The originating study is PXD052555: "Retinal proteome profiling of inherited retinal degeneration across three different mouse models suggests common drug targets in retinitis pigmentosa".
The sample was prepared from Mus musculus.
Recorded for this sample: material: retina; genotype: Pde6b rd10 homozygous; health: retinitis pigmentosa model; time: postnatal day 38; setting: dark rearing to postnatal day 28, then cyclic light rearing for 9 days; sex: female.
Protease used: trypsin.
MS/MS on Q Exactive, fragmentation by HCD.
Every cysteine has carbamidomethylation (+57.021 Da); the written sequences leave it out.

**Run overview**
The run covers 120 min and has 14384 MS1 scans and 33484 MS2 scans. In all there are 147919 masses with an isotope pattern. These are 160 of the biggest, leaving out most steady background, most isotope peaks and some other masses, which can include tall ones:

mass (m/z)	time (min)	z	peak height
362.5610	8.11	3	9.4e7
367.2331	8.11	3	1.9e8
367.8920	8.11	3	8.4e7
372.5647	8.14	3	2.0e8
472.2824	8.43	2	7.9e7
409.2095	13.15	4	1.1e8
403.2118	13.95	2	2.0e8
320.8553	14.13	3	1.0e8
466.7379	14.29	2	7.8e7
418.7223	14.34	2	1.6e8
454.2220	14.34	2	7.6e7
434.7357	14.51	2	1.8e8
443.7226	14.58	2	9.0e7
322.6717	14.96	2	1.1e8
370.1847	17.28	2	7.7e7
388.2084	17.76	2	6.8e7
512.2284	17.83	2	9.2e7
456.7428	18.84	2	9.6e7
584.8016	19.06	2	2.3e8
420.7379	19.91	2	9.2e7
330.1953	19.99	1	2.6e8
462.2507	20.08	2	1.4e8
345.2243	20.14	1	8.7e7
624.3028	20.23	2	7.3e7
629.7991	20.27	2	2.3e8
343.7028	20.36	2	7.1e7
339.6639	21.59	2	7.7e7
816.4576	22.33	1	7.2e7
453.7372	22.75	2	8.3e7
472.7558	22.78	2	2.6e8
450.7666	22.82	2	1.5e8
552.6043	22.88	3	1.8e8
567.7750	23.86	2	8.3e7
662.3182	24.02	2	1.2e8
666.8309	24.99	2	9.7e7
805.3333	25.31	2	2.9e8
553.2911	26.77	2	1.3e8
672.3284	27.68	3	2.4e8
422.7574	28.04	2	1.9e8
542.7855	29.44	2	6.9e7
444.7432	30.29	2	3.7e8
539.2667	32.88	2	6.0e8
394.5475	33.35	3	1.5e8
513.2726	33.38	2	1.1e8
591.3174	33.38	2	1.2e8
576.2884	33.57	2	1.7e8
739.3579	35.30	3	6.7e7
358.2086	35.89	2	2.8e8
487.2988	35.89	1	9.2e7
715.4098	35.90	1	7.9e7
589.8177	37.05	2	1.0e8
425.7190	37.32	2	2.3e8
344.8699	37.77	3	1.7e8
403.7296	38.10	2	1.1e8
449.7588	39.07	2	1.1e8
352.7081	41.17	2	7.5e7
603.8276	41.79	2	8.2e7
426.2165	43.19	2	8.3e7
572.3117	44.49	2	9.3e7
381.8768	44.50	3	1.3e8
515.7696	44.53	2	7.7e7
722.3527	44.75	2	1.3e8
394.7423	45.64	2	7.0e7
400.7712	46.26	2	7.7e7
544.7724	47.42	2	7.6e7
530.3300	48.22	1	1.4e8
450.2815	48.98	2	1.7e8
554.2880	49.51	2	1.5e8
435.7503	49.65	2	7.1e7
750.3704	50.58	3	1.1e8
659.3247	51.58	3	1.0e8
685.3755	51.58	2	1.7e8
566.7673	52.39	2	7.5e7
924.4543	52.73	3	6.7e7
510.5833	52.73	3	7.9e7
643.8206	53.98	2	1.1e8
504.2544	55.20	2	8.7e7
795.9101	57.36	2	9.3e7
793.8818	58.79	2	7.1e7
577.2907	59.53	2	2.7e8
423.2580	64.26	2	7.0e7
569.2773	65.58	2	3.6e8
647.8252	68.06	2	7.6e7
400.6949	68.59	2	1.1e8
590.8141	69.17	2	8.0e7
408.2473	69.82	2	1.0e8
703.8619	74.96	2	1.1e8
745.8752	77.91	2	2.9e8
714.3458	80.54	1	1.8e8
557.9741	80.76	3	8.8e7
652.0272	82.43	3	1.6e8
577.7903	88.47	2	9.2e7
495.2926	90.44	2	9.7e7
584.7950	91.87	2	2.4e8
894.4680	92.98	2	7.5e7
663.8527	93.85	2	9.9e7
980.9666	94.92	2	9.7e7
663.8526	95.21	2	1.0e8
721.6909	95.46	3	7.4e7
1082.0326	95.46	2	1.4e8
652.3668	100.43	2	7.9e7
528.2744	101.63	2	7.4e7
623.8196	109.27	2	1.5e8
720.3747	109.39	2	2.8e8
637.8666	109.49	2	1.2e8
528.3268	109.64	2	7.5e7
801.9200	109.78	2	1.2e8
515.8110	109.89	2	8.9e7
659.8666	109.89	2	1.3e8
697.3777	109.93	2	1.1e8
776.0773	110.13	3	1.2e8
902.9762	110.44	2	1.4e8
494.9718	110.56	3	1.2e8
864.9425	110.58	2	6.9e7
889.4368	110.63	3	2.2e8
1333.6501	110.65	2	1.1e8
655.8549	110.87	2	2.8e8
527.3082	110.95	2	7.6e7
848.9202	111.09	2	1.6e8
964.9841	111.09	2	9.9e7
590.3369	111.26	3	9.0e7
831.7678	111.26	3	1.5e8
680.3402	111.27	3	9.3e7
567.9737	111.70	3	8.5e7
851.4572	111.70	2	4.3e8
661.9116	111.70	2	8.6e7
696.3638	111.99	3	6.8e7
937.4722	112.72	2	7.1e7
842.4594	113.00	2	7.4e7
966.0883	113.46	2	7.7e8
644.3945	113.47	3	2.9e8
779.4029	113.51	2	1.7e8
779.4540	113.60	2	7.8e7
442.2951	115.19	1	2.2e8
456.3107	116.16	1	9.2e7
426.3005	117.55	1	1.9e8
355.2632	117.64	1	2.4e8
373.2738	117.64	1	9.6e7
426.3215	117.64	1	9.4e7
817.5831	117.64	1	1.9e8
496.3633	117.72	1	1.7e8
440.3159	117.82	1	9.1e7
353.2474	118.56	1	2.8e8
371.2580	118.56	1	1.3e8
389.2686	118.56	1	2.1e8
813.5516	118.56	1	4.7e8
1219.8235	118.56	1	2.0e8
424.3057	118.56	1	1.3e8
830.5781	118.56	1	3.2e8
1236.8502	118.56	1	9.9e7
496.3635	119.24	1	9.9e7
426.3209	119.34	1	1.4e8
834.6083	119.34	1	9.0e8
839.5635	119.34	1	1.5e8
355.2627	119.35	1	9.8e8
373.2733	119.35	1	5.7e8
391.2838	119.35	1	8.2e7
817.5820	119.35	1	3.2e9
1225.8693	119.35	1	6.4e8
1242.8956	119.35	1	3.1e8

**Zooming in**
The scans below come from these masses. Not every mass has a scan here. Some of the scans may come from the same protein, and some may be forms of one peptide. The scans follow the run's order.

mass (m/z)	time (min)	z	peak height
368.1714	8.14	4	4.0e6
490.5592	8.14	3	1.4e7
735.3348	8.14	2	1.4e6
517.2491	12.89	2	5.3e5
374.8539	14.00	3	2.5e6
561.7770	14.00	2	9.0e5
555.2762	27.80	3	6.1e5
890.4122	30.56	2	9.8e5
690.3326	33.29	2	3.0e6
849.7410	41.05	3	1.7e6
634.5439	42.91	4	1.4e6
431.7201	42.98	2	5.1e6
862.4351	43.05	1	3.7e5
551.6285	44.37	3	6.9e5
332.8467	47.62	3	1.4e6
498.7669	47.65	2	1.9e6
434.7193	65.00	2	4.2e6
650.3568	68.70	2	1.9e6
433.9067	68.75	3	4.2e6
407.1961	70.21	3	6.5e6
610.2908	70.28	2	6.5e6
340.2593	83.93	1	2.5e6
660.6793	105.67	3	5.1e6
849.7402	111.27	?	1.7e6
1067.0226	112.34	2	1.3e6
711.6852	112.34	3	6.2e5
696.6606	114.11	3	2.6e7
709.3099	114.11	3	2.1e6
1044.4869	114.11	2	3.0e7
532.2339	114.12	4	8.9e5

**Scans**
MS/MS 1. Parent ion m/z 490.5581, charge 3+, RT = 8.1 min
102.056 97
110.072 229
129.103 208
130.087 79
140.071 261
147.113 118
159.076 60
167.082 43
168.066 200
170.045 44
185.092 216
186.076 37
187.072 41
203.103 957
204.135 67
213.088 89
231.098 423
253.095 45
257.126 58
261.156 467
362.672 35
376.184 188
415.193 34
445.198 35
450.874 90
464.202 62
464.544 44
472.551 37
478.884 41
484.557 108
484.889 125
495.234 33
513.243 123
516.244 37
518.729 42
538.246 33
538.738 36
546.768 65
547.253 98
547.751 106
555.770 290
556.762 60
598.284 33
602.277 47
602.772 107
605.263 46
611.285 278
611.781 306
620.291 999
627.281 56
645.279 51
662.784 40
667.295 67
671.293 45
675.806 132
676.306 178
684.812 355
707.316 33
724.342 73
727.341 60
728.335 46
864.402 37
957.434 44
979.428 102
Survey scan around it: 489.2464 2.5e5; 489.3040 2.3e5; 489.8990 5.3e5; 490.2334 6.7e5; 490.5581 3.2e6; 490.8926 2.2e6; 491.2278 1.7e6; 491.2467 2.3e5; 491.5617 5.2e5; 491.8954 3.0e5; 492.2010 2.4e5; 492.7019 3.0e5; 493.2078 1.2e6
Ions assigned: 147.113 [y1] | 204.135 [y2] | 261.156 [y3] | 376.184 [y4] | 513.243 [y5] | 257.126 [y5^2+] | 627.281 [y6] | 724.342 [y7] | 362.672 [y7^2+] | 555.770 [y10^2+] | 620.291 [y11^2+] | 684.812 [y12^2+] | 231.098 [b2] | 645.279 [b5] | 957.434 [b8] | 547.751 [b9^2+] | 605.263 [b10^2+] | 129.103 [y1-18] | 130.087 [y1-17] | 495.234 [y5-18] | 707.316 [y7-17] | 546.768 [y10-18^2+] | 547.253 [y10-17^2+] | 611.285 [y11-18^2+] | 611.781 [y11-17^2+] | 675.806 [y12-18^2+] | 213.088 [b2-18] | 538.738 [b9-18^2+] | 203.103 [a2] | 484.557 [parent-18^3+] | 484.889 [parent-17^3+] | 253.095 [HD internal] | 415.193 [EER internal] | 516.244 [EERT internal] | 102.056 [E immonium] | 110.072 [H immonium] | 676.306 [y12-18^2+ 13C]
Top candidate: TEEERTPNHDGGK
Certainty: 99%
Source protein: Neural cell adhesion molecule 1 (Ncam1, P13595)

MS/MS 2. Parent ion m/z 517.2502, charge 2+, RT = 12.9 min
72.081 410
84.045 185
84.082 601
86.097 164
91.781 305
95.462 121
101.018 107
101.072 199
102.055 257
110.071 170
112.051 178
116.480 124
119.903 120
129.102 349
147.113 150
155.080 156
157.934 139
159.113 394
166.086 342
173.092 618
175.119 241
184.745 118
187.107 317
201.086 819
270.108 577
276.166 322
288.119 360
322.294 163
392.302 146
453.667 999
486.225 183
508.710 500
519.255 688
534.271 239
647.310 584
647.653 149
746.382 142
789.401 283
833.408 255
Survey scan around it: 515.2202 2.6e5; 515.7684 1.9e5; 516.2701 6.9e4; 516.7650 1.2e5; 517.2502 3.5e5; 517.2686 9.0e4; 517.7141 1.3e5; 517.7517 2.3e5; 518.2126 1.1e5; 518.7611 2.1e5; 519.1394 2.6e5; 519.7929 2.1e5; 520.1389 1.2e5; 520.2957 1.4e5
Ions assigned: 175.119 [y1] | 276.166 [y2] | 519.255 [y5] | 647.310 [y6] | 746.382 [y7] | 833.408 [y8] | 201.086 [b2] | 288.119 [b3] | 270.108 [b3-18] | 173.092 [a2] | 159.113 [SV-28 internal] | 187.107 [SV internal] | 72.081 [V immonium] | 84.045 [E-18 immonium] | 101.072 [Q immonium] | 102.055 [E immonium]
Top candidate: AESVQGGETR
Certainty: 99%
Source protein: E3 ubiquitin-protein ligase RNF14 (Rnf14, Q9JI90)

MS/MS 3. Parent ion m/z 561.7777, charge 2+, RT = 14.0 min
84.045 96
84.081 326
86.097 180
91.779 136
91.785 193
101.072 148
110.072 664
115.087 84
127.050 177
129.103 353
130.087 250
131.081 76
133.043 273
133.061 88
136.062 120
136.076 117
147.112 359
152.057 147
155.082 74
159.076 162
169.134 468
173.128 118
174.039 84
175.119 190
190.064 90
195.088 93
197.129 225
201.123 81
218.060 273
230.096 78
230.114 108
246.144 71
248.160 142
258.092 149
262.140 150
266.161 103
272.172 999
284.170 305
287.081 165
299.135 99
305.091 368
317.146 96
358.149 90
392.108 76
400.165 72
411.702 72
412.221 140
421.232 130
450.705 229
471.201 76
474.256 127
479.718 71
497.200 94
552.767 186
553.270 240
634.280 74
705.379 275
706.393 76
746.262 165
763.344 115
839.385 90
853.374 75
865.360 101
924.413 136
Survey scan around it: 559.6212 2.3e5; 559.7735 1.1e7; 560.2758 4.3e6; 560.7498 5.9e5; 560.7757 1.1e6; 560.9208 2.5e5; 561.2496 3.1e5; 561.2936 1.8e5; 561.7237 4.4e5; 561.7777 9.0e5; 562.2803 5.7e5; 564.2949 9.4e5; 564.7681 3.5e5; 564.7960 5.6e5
Ions assigned: 147.112 [y1] | 284.170 [y2] | 421.232 [y3] | 705.379 [y6] | 218.060 [b2] | 305.091 [b3] | 839.385 [b8] | 129.103 [y1-18] | 130.087 [y1-17] | 266.161 [y2-18] | 287.081 [b3-18] | 400.165 [b4-18] | 479.718 [b9-18^2+] | 133.043 [a1] | 190.064 [a2] | 552.767 [parent-18^2+] | 553.270 [parent-17^2+] | 84.081 [K-17 immonium] | 86.097 [L/I immonium] | 110.072 [H immonium]
Top candidate: CGSLGNIHHK
Certainty: 99%
Source protein: Microtubule-associated protein tau (Mapt, P10637)

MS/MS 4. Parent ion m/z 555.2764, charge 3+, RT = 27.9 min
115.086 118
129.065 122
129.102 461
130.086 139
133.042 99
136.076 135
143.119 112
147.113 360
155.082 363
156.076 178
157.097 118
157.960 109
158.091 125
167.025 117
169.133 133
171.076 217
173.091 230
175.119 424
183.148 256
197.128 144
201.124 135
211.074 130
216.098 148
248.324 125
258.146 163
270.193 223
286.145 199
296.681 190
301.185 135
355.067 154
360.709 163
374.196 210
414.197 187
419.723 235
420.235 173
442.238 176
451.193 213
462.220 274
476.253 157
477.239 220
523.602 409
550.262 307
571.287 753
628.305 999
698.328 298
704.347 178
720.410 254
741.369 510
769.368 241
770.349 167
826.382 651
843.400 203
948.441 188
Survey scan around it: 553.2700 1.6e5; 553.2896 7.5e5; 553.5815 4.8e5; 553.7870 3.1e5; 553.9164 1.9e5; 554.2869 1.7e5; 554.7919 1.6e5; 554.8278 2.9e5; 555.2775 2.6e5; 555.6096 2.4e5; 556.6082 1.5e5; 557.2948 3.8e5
Ions assigned: 175.119 [y1] | 571.287 [y5] | 286.145 [y5^2+] | 628.305 [y6] | 419.723 [y8^2+] | 129.065 [b2] | 698.328 [b8] | 769.368 [b9] | 826.382 [b10] | 462.220 [b11^2+] | 158.091 [y1-17] | 741.369 [a9]
Top candidate: GARGEP(+15.99)GGAGPIGPP(+15.99)GER
Certainty: 35%
Source protein: Collagen alpha-1(II) chain (Col2a1, P28481), if the peptide is right

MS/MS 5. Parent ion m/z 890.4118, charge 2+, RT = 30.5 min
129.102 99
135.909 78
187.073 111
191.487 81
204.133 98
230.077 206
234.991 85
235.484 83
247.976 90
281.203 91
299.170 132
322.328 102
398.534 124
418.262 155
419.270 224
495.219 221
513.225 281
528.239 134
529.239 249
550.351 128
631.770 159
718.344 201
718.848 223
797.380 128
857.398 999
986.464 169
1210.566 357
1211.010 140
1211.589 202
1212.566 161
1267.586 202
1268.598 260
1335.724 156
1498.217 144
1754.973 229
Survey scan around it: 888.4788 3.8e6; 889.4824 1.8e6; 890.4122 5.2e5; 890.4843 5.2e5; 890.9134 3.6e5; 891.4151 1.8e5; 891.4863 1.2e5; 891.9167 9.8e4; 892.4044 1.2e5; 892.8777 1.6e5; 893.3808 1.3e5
Ions assigned: 204.133 [y2] | 857.398 [y9] | 1210.566 [y13] | 1267.586 [y14] | 718.344 [y16^2+] | 797.380 [y18^2+] | 187.073 [b2] | 513.225 [b6] | 129.102 [y1-18] | 495.219 [b6-18] | 718.848 [y16^2+ 13C] | 1268.598 [y14 13C]
Top candidate: GETGPAGPQGAP(+15.99)GPAGEEGK
Certainty: 35%
Source protein: Collagen alpha-1(II) chain (Col2a1, P28481), if the peptide is right

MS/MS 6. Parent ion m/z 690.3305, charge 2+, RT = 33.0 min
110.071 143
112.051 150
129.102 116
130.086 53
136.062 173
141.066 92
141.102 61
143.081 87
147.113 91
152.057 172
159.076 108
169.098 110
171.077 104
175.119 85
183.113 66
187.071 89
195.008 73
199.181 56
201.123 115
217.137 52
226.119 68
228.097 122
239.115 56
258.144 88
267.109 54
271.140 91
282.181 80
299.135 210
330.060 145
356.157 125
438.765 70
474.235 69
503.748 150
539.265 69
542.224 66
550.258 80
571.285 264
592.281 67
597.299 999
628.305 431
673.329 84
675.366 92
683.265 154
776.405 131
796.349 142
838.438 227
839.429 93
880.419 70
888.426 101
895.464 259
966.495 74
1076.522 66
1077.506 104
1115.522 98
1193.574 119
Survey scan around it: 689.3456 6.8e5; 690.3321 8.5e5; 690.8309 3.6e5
Ions assigned: 175.119 [y1] | 474.235 [y4] | 571.285 [y5] | 628.305 [y6] | 838.438 [y8] | 895.464 [y9] | 966.495 [y10] | 1193.574 [y13] | 597.299 [y13^2+] | 187.071 [b2] | 542.224 [b7] | 503.748 [y11-17^2+] | 888.426 [b11-18] | 159.076 [a2] | 143.081 [P(+15.99)G-28 internal] | 171.077 [P(+15.99)G internal] | 226.119 [AGP internal] | 228.097 [P(+15.99)GG internal] | 299.135 [P(+15.99)GGA internal] | 356.157 [P(+15.99)GGAG internal]
Top candidate: GEP(+15.99)GGAGPIGPP(+15.99)GER
Certainty: 70%
Source protein: Collagen alpha-1(II) chain (Col2a1, P28481), if the peptide is right

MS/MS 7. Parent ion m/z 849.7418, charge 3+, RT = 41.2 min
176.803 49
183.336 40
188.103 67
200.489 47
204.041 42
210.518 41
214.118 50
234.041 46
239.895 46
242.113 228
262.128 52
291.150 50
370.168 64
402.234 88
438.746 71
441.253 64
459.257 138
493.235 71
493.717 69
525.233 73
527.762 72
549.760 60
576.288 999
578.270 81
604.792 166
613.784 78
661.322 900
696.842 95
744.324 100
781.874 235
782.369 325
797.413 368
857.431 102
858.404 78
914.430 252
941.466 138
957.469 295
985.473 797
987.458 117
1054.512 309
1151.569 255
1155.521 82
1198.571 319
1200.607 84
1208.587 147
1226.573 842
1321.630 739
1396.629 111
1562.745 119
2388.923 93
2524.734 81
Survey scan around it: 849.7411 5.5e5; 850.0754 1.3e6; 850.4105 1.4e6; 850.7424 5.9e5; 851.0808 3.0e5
Ions assigned: 402.234 [y4] | 459.257 [y5] | 797.413 [y9] | 941.466 [y11] | 1054.512 [y12] | 527.762 [y12^2+] | 1151.569 [y13] | 576.288 [y13^2+] | 1208.587 [y14] | 604.792 [y14^2+] | 1321.630 [y15] | 661.322 [y15^2+] | 696.842 [y16^2+] | 1562.745 [y18] | 781.874 [y18^2+] | 744.324 [b8] | 914.430 [b10] | 985.473 [b11] | 493.235 [b11^2+] | 549.760 [b12^2+] | 1155.521 [b13] | 578.270 [b13^2+] | 1226.573 [b14] | 613.784 [b14^2+] | 1396.629 [b16] | 957.469 [y23-18^2+] | 1198.571 [a14] | 242.113 [GAP(+15.99) internal] | 525.233 [P(+15.99)GPP(+15.99)GS internal] | 782.369 [y18^2+ 13C]
Top candidate: GDRGETGALGAP(+15.99)GAP(+15.99)GPP(+15.99)GSP(+15.99)GPAGPTGK
Certainty: 35%
Source protein: Collagen alpha-1(II) chain (Col2a1, P28481), if the peptide is right

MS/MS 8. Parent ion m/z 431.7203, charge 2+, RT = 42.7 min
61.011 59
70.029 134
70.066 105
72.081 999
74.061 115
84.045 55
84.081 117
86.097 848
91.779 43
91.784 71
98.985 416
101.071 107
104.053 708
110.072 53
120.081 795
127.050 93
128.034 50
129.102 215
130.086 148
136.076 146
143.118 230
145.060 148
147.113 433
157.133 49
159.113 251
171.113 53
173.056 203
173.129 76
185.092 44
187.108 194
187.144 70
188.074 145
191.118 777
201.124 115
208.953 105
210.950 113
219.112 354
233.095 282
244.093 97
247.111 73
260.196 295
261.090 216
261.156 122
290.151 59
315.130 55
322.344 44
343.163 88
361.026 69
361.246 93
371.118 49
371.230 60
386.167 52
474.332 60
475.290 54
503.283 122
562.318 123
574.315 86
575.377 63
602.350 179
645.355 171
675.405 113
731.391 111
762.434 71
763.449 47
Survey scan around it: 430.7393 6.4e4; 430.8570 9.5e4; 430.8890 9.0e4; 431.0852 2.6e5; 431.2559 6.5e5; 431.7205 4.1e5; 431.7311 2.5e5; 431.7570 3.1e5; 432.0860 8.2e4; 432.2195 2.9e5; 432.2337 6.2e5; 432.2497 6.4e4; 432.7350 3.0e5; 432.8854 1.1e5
Ions assigned: 147.113 [y1] | 260.196 [y2] | 503.283 [y4] | 602.350 [y5] | 731.391 [y6] | 261.090 [b2] | 129.102 [y1-18] | 130.086 [y1-17] | 371.230 [y3-17] | 233.095 [a2] | 343.163 [VDQ internal] | 72.081 [V immonium] | 84.045 [E-18 immonium] | 84.081 [K-17 immonium] | 86.097 [L/I immonium] | 101.071 [Q immonium] | 104.053 [M immonium]
Top candidate: MEVDQLK
Certainty: 98%
Source protein: Guanine nucleotide-binding protein G(T) subunit gamma-T1 (Gngt1, Q61012)
Probably co-isolated: VSISTLNK, charge 2, m/z 431.26; its peaks: 187.108 [b2] | 261.156 [y2] | 475.290 [y4] | 562.318 [y5] | 675.405 [y6] | 762.434 [y7]

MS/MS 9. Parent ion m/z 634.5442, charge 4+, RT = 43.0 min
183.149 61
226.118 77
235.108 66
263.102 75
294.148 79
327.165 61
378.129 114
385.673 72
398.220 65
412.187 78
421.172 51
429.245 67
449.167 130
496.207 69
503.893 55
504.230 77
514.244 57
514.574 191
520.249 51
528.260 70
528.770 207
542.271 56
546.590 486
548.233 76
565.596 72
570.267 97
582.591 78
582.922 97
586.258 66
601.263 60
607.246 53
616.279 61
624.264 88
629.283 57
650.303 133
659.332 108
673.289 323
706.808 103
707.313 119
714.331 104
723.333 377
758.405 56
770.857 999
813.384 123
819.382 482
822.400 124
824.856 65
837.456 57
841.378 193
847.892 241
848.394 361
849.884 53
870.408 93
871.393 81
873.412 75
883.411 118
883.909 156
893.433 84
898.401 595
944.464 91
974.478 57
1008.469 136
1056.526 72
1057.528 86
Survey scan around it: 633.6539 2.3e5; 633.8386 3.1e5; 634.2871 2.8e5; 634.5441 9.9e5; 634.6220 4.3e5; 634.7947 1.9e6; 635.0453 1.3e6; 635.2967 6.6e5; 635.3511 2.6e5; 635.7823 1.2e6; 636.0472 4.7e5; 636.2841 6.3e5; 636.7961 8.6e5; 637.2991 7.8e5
Ions assigned: nothing assigned
Top candidate: unknown

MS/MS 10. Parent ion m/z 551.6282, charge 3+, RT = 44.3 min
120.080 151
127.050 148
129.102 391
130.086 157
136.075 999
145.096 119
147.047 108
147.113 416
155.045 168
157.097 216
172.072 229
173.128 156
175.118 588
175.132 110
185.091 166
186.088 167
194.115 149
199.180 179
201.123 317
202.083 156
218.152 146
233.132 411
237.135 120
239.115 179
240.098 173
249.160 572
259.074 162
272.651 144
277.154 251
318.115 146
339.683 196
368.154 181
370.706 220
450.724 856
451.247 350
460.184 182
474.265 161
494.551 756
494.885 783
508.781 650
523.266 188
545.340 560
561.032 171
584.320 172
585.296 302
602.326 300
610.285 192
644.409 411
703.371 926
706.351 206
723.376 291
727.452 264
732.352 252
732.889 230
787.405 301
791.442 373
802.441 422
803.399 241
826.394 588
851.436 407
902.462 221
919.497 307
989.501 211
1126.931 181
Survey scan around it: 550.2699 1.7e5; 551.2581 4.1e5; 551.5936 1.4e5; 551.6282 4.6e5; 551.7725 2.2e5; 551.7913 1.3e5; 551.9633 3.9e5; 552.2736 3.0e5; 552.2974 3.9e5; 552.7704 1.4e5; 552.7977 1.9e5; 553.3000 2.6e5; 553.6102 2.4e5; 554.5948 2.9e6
Ions assigned: 147.113 [y1] | 218.152 [y2] | 474.265 [y4] | 602.326 [y5] | 703.371 [y6] | 802.441 [y7] | 172.072 [b2] | 523.266 [b5] | 723.376 [b7] | 851.436 [b8] | 129.102 [y1-18] | 130.086 [y1-17] | 201.123 [y2-17] | 585.296 [y5-17] | 732.889 [y13-17^2+] | 155.045 [b2-17] | 706.351 [b7-17]
Top candidate: GNLTHSLQVTQQQAK
Certainty: 99%
Source protein: Rootletin (Crocc, Q8CJ40)

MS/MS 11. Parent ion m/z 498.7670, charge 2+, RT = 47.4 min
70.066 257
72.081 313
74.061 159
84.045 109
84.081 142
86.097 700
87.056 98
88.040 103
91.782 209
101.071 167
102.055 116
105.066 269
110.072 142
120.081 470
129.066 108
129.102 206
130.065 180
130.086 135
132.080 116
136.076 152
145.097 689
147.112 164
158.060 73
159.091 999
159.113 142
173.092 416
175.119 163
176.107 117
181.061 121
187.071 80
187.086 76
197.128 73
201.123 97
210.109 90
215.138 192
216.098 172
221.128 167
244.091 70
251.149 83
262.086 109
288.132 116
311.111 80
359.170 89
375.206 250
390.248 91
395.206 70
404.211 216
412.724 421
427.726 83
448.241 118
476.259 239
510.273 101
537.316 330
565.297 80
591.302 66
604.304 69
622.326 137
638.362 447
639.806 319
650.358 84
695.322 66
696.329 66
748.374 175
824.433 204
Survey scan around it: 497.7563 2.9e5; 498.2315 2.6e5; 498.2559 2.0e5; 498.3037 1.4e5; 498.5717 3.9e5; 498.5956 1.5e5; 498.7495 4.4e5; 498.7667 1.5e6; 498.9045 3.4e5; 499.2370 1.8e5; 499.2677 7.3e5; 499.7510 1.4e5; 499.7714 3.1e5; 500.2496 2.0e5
Ions assigned: 147.112 [y1] | 390.248 [y3] | 537.316 [y4] | 638.362 [y5] | 824.433 [y6] | 412.724 [y6^2+] | 448.241 [y7^2+] | 173.092 [b2] | 359.170 [b3] | 129.102 [y1-18] | 130.086 [y1-17] | 404.211 [y6-17^2+] | 74.061 [a1] | 145.097 [a2] | 288.132 [WT internal] | 84.081 [K-17 immonium] | 120.081 [F immonium] | 159.091 [W immonium]
Top candidate: TAWTFSRK
Certainty: 99%
Source protein: Lactoylglutathione lyase (Glo1, Q9CPU0)

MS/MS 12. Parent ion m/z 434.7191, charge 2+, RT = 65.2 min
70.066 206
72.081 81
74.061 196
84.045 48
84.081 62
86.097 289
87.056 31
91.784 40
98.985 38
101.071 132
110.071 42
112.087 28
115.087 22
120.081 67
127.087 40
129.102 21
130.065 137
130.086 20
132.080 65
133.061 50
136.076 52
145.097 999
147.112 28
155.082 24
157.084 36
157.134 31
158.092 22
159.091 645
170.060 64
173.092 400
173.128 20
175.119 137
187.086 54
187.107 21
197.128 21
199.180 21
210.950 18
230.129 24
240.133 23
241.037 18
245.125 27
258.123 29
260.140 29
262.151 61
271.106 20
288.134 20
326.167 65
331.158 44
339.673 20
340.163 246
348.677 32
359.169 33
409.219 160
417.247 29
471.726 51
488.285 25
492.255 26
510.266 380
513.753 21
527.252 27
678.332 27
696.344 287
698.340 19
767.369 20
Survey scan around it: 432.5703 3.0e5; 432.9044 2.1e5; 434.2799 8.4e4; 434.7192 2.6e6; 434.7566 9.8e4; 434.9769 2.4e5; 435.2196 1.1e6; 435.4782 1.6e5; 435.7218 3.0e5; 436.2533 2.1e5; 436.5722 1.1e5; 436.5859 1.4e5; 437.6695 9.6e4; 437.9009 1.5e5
Against scan 11, the neutral mass is about 128.10 Da lighter. Shared peaks include scan 11's b2 and b3. Shifted by that mass, divided by the ion's charge: that scan's y3 to 262.151 (y2 here), y4 to 409.219 (y3 here), y5 to 510.266 (y4 here), y6 to 696.344 (y5 here), y6^2+ to 348.677 (y5^2+ here).
Ions assigned: 175.119 [y1] | 262.151 [y2] | 409.219 [y3] | 510.266 [y4] | 696.344 [y5] | 348.677 [y5^2+] | 173.092 [b2] | 359.169 [b3] | 158.092 [y1-17] | 245.125 [y2-17] | 492.255 [y4-18] | 678.332 [y5-18] | 339.673 [y5-18^2+] | 340.163 [y5-17^2+] | 155.082 [b2-18] | 74.061 [a1] | 145.097 [a2] | 230.129 [AW-28 internal] | 258.123 [AW internal] | 260.140 [WT-28 internal] | 288.134 [WT internal] | 112.087 [R-17 immonium] | 120.081 [F immonium] | 159.091 [W immonium]
Top candidate: TAWTFSR
Certainty: 99%
Source protein: Lactoylglutathione lyase (Glo1, Q9CPU0)

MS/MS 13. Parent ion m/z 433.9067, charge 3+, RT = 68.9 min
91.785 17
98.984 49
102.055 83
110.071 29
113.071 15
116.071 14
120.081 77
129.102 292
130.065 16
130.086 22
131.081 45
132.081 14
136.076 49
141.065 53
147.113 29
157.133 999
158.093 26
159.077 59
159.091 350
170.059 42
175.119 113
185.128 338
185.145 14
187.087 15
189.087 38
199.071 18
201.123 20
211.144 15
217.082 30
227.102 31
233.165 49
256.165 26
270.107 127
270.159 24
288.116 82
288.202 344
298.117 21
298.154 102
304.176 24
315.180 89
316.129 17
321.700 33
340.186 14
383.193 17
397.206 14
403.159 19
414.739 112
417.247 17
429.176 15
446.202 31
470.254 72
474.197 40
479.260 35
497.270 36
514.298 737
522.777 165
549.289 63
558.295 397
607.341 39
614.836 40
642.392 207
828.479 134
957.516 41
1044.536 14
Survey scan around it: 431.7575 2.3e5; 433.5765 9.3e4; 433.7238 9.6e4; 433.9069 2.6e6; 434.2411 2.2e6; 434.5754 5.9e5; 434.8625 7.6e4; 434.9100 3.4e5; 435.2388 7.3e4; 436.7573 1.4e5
Ions assigned: 175.119 [y1] | 288.202 [y2] | 417.247 [y3] | 514.298 [y4] | 642.392 [y5] | 321.700 [y5^2+] | 828.479 [y6] | 414.739 [y6^2+] | 957.516 [y7] | 479.260 [y7^2+] | 1044.536 [y8] | 522.777 [y8^2+] | 558.295 [y9^2+] | 614.836 [y10^2+] | 185.128 [b2] | 256.165 [b3] | 158.093 [y1-17] | 497.270 [y4-17] | 470.254 [y7-18^2+] | 549.289 [y9-18^2+] | 157.133 [a2] | 131.081 [AS-28 internal] | 141.065 [AS-18 internal] | 159.077 [AS internal] | 189.087 [SE-28 internal] | 199.071 [SE-18 internal] | 217.082 [SE internal] | 227.102 [PE internal] | 270.107 [ASE-18 internal] | 288.116 [ASE internal] | 298.117 [EW-18 internal] | 315.180 [WK internal] | 316.129 [EW internal] | 340.186 [PEI internal] | 403.159 [SEW internal] | 474.197 [ASEW internal] | 102.055 [E immonium] | 159.091 [W immonium]
Top candidate: ALASEWKPEIR
Certainty: 99%
Source protein: Neural cell adhesion molecule 1 (Ncam1, P13595)

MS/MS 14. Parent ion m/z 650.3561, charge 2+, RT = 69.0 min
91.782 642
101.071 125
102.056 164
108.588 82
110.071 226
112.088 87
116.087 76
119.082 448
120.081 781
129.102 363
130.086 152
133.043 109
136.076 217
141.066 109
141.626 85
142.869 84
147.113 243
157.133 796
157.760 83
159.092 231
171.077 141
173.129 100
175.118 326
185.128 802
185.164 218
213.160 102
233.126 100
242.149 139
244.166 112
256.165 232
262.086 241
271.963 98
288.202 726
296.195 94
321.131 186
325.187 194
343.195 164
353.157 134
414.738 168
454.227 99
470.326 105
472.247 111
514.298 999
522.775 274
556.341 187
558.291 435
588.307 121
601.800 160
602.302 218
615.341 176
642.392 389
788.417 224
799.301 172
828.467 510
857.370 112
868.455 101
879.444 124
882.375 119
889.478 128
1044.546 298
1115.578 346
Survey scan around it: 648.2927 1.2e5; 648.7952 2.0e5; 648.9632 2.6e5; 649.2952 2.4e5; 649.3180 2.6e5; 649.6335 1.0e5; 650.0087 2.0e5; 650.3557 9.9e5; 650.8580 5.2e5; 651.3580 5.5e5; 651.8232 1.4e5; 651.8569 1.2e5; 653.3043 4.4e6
Same neutral mass as scan 13, at another charge and at about the same time. Recurring here: scan 13's y2, y4, y5, y6, y6^2+, y8, y8^2+ and y9^2+.
Ions assigned: 175.118 [y1] | 288.202 [y2] | 514.298 [y4] | 642.392 [y5] | 828.467 [y6] | 414.738 [y6^2+] | 1044.546 [y8] | 522.775 [y8^2+] | 1115.578 [y9] | 558.291 [y9^2+] | 185.128 [b2] | 256.165 [b3] | 343.195 [b4] | 325.187 [b4-18] | 454.227 [b5-18] | 157.133 [a2] | 102.056 [E immonium] | 112.088 [R-17 immonium] | 159.092 [W immonium]
Top candidate: ALASEWKPEIR
Certainty: 99%
Source protein: Neural cell adhesion molecule 1 (Ncam1, P13595)

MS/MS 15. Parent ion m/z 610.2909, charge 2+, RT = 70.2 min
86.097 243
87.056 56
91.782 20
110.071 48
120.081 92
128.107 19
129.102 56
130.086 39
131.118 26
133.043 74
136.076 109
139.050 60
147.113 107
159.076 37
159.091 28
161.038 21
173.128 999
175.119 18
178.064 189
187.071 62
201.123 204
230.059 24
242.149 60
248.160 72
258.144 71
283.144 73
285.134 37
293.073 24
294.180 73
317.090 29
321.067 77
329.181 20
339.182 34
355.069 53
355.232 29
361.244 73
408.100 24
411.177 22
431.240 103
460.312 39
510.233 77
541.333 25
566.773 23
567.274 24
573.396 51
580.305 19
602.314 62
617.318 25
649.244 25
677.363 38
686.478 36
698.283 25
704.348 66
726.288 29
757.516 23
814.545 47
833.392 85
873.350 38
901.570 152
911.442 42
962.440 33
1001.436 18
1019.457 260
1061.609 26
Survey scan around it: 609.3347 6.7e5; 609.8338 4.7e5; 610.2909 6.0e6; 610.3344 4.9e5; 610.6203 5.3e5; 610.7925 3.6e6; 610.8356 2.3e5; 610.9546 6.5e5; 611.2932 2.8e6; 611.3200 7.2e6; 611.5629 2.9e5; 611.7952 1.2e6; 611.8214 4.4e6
Ions assigned: 147.113 [y1] | 294.180 [y2] | 431.240 [y3] | 617.318 [y4] | 704.348 [y5] | 833.392 [y6] | 962.440 [y7] | 1019.457 [y8] | 510.233 [y8^2+] | 566.773 [y9^2+] | 201.123 [b2] | 258.144 [b3] | 129.102 [y1-18] | 130.086 [y1-17] | 1001.436 [y8-18] | 173.128 [a2] | 159.076 [GE-28 internal] | 187.071 [GE internal] | 285.134 [HF internal] | 411.177 [SWH internal] | 86.097 [L/I immonium] | 110.071 [H immonium] | 120.081 [F immonium] | 159.091 [W immonium] | 567.274 [y9^2+ 13C]
Top candidate: SLGEESWHFK
Certainty: 99%
Source protein: Neural cell adhesion molecule 1 (Ncam1, P13595)

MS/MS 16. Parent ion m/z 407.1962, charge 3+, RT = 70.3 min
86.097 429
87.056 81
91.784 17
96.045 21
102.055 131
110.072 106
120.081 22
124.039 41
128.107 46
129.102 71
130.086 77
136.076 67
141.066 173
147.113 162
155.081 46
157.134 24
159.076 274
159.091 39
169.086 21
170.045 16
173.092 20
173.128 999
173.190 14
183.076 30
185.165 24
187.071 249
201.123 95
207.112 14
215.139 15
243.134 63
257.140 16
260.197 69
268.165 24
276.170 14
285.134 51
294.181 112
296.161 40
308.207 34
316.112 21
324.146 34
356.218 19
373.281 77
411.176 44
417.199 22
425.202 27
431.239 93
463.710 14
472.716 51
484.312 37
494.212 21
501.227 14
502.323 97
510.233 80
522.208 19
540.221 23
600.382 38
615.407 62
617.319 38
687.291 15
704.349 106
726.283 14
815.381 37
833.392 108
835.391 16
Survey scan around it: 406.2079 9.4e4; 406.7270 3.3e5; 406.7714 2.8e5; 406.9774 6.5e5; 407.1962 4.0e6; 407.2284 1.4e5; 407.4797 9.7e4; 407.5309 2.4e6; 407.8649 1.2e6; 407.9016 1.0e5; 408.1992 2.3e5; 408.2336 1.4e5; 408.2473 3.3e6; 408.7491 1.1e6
Same neutral mass as scan 15, in a different charge state and at about the same time. Shared peaks include that scan's b2, y1, y2, y3, y4, y5, y6 and y8^2+.
Ions assigned: 147.113 [y1] | 294.181 [y2] | 431.239 [y3] | 617.319 [y4] | 704.349 [y5] | 833.392 [y6] | 417.199 [y6^2+] | 510.233 [y8^2+] | 201.123 [b2] | 129.102 [y1-18] | 130.086 [y1-17] | 276.170 [y2-18] | 815.381 [y6-18] | 472.716 [y7-18^2+] | 501.227 [y8-18^2+] | 173.128 [a2] | 159.076 [GE-28 internal] | 187.071 [GE internal] | 257.140 [HF-28 internal] | 285.134 [HF internal] | 316.112 [GEE internal] | 324.146 [WH internal] | 411.176 [SWH internal] | 540.221 [ESWH internal] | 86.097 [L/I immonium] | 102.055 [E immonium] | 110.072 [H immonium] | 120.081 [F immonium] | 159.091 [W immonium]
Top candidate: SLGEESWHFK
Certainty: 99%
Source protein: Neural cell adhesion molecule 1 (Ncam1, P13595)

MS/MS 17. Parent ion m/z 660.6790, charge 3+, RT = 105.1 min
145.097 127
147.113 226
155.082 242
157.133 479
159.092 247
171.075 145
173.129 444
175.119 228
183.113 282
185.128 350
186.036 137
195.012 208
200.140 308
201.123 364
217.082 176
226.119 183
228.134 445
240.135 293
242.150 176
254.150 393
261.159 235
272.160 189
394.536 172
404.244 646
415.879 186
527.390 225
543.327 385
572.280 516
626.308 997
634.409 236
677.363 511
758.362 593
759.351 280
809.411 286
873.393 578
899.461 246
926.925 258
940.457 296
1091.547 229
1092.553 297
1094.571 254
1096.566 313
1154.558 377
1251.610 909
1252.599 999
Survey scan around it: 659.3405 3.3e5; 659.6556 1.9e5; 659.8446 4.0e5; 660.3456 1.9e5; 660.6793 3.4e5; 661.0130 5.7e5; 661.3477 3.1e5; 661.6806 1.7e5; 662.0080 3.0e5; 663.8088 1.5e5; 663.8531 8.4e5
Ions assigned: 175.119 [y1] | 572.280 [y4] | 758.362 [y5] | 873.393 [y6] | 1154.558 [y9] | 1251.610 [y10] | 626.308 [y10^2+] | 185.128 [b2] | 272.160 [b3] | 254.150 [b3-18] | 157.133 [a2] | 159.092 [W immonium]
Top candidate: LASLSEKPPAIDWAYYR
Certainty: 99%
Source protein: ATP synthase peripheral stalk subunit d, mitochondrial (Atp5pd, Q9DCX2)

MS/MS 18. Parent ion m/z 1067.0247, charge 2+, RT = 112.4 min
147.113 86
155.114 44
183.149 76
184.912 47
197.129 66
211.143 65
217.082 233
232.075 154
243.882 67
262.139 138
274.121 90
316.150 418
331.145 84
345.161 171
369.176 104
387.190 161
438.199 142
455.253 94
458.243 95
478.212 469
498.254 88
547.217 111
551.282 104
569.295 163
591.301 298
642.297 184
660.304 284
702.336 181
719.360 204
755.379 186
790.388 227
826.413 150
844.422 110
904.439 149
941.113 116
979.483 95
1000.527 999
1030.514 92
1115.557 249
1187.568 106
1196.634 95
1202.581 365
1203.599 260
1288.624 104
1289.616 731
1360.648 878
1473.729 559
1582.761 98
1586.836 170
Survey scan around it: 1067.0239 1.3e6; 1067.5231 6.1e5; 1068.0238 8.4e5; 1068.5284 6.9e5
Ions assigned: 147.113 [y1] | 262.139 [y2] | 478.212 [y4] | 591.301 [y5] | 719.360 [y6] | 790.388 [y7] | 1000.527 [y9] | 1115.557 [y10] | 1202.581 [y11] | 1289.616 [y12] | 1360.648 [y13] | 1473.729 [y14] | 1586.836 [y15] | 217.082 [b2] | 316.150 [b3] | 387.190 [b4] | 547.217 [b5] | 660.304 [b6] | 844.422 [b8] | 702.336 [y6-17] | 369.176 [b4-18] | 642.297 [b6-18] | 755.379 [b7-18] | 826.413 [b8-18] | 183.149 [PL-28 internal] | 211.143 [PL internal] | 232.075 [AC internal] | 274.121 [CL internal] | 331.145 [VAC internal] | 345.161 [ACL internal] | 458.243 [ACLL internal]
Top candidate: SEVACLLASSDPLAQISEDK
Certainty: 99%
Source protein: Mannose-6-phosphate isomerase (Mpi, Q924M7)

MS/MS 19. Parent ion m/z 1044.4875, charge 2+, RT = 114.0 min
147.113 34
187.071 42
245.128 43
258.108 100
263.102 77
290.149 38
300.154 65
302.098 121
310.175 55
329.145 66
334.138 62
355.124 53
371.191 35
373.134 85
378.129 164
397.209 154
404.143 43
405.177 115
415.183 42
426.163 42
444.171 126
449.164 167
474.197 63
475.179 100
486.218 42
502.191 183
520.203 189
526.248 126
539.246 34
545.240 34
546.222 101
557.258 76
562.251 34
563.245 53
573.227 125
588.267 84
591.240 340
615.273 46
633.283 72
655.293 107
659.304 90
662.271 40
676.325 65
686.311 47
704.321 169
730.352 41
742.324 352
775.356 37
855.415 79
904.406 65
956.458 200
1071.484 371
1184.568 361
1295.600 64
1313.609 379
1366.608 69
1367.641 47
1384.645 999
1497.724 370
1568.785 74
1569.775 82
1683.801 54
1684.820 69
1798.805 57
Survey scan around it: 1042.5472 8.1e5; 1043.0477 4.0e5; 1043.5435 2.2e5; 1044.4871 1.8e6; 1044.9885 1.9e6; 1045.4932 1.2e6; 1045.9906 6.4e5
Ions assigned: 147.113 [y1] | 310.175 [y2] | 397.209 [y3] | 526.248 [y4] | 655.293 [y5] | 742.324 [y6] | 855.415 [y7] | 956.458 [y8] | 1071.484 [y9] | 1184.568 [y10] | 1313.609 [y11] | 1384.645 [y12] | 1497.724 [y13] | 1568.785 [y14] | 1683.801 [y15] | 1798.805 [y16] | 290.149 [b3] | 405.177 [b4] | 520.203 [b5] | 591.240 [b6] | 704.321 [b7] | 775.356 [b8] | 904.406 [b9] | 1295.600 [y11-18] | 1367.641 [y12-17] | 502.191 [b5-18] | 573.227 [b6-18] | 686.311 [b7-18] | 563.245 [a6] | 676.325 [a7] | 187.071 [DA internal] | 263.102 [FD internal] | 300.154 [DAI internal] | 302.098 [DDA internal] | 334.138 [AFD internal] | 371.191 [DAIA internal] | 378.129 [FDD internal] | 415.183 [DDAI internal] | 449.164 [AFDD internal] | 1569.775 [y14 13C]
Top candidate: AAFDDAIAELDTLSEESYK
Certainty: 99%
Source protein: 14-3-3 protein epsilon (Ywhae, P62259)

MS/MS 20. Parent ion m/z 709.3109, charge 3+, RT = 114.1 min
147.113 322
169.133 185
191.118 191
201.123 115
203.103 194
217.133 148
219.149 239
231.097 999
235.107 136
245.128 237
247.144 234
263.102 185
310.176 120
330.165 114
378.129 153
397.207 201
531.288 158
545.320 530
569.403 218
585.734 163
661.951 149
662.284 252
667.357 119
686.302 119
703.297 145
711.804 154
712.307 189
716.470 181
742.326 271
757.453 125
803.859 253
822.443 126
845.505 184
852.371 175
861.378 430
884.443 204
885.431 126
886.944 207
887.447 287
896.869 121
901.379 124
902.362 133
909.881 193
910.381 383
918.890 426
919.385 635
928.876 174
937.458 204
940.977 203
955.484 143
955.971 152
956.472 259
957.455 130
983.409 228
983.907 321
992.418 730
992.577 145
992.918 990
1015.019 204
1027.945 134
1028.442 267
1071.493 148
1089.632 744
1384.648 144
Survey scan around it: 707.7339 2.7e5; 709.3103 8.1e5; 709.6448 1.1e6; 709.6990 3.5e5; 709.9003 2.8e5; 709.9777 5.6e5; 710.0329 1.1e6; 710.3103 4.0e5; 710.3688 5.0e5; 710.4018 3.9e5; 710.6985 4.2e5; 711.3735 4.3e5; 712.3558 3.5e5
Against scan 19, this peptide measures about 37.95 Da heavier. Shared peaks include that scan's y1, y2, y3, y6 and y9.
Ions assigned: 147.113 [y1] | 310.176 [y2] | 397.207 [y3] | 742.326 [y6] | 1071.493 [y9] | 711.804 [y12^2+] | 803.859 [y14^2+] | 861.378 [y15^2+] | 918.890 [y16^2+] | 992.418 [y17^2+] | 661.951 [y17^3+] | 1027.945 [y18^2+] | 852.371 [y15-18^2+] | 909.881 [y16-18^2+] | 910.381 [y16-17^2+] | 983.907 [y17-17^2+] | 330.165 [LDT internal] | 378.129 [FDD internal] | 662.284 [y17^3+ 13C] | 712.307 [y12^2+ 13C] | 919.385 [y16^2+ 13C] | 992.918 [y17^2+ 13C] | 1028.442 [y18^2+ 13C]
Top candidate: AAFDDAIAELDTLSEESYK and a potassium ion in place of a proton (+37.956 Da), position not fixed by the fragments
Certainty: 90%
Source protein: 14-3-3 protein epsilon (Ywhae, P62259)

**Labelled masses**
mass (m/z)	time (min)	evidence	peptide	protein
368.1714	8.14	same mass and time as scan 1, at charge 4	TEEERTPNHDGGK	Ncam1
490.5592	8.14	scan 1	TEEERTPNHDGGK	Ncam1
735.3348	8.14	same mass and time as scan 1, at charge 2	TEEERTPNHDGGK	Ncam1
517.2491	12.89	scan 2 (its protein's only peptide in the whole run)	AESVQGGETR	Rnf14 (rests on one peptide)
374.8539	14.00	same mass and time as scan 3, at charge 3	CGSLGNIHHK	Mapt
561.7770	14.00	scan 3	CGSLGNIHHK	Mapt
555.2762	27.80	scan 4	GARGEP(+15.99)GGAGPIGPP(+15.99)GER (only a guess)	Col2a1, if the peptide is right
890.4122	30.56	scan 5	GETGPAGPQGAP(+15.99)GPAGEEGK (only a guess)	Col2a1, if the peptide is right
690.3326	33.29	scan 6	GEP(+15.99)GGAGPIGPP(+15.99)GER (uncertain)	Col2a1, if the peptide is right
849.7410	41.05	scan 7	GDRGETGALGAP(+15.99)GAP(+15.99)GPP(+15.99)GSP(+15.99)GPAGPTGK (only a guess)	Col2a1, if the peptide is right
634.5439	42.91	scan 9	unknown	-
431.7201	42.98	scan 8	MEVDQLK	Gngt1
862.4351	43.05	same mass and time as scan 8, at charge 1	MEVDQLK	Gngt1
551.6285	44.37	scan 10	GNLTHSLQVTQQQAK	Crocc
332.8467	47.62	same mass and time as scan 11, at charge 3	TAWTFSRK	Glo1
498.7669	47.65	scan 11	TAWTFSRK	Glo1
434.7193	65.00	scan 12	TAWTFSR	Glo1
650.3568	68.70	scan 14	ALASEWKPEIR	Ncam1
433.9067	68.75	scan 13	ALASEWKPEIR	Ncam1
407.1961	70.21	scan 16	SLGEESWHFK	Ncam1
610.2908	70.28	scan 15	SLGEESWHFK	Ncam1
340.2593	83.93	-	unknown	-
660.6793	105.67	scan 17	LASLSEKPPAIDWAYYR	Atp5pd
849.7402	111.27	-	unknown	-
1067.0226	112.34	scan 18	SEVACLLASSDPLAQISEDK	Mpi
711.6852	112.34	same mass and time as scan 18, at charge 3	SEVACLLASSDPLAQISEDK	Mpi
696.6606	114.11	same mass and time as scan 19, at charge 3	AAFDDAIAELDTLSEESYK	Ywhae
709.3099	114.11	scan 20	AAFDDAIAELDTLSEESYK + a potassium ion in place of a proton (+37.956 Da) (site open)	Ywhae
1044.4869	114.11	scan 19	AAFDDAIAELDTLSEESYK	Ywhae
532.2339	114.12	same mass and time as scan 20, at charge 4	AAFDDAIAELDTLSEESYK plus a potassium ion in place of a proton (+37.956 Da), site not determined	Ywhae

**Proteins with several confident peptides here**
- Scans 1, 13, 14, 15 and 16: 3 peptides of Neural cell adhesion molecule 1 (Ncam1, P13595). These scans cover residues 540-549, 641-651 and 783-795 of its 1115 residues.
- Scans 11 and 12: 2 peptides of Lactoylglutathione lyase (Glo1, Q9CPU0). These scans cover residues 89-96 of its 184 residues.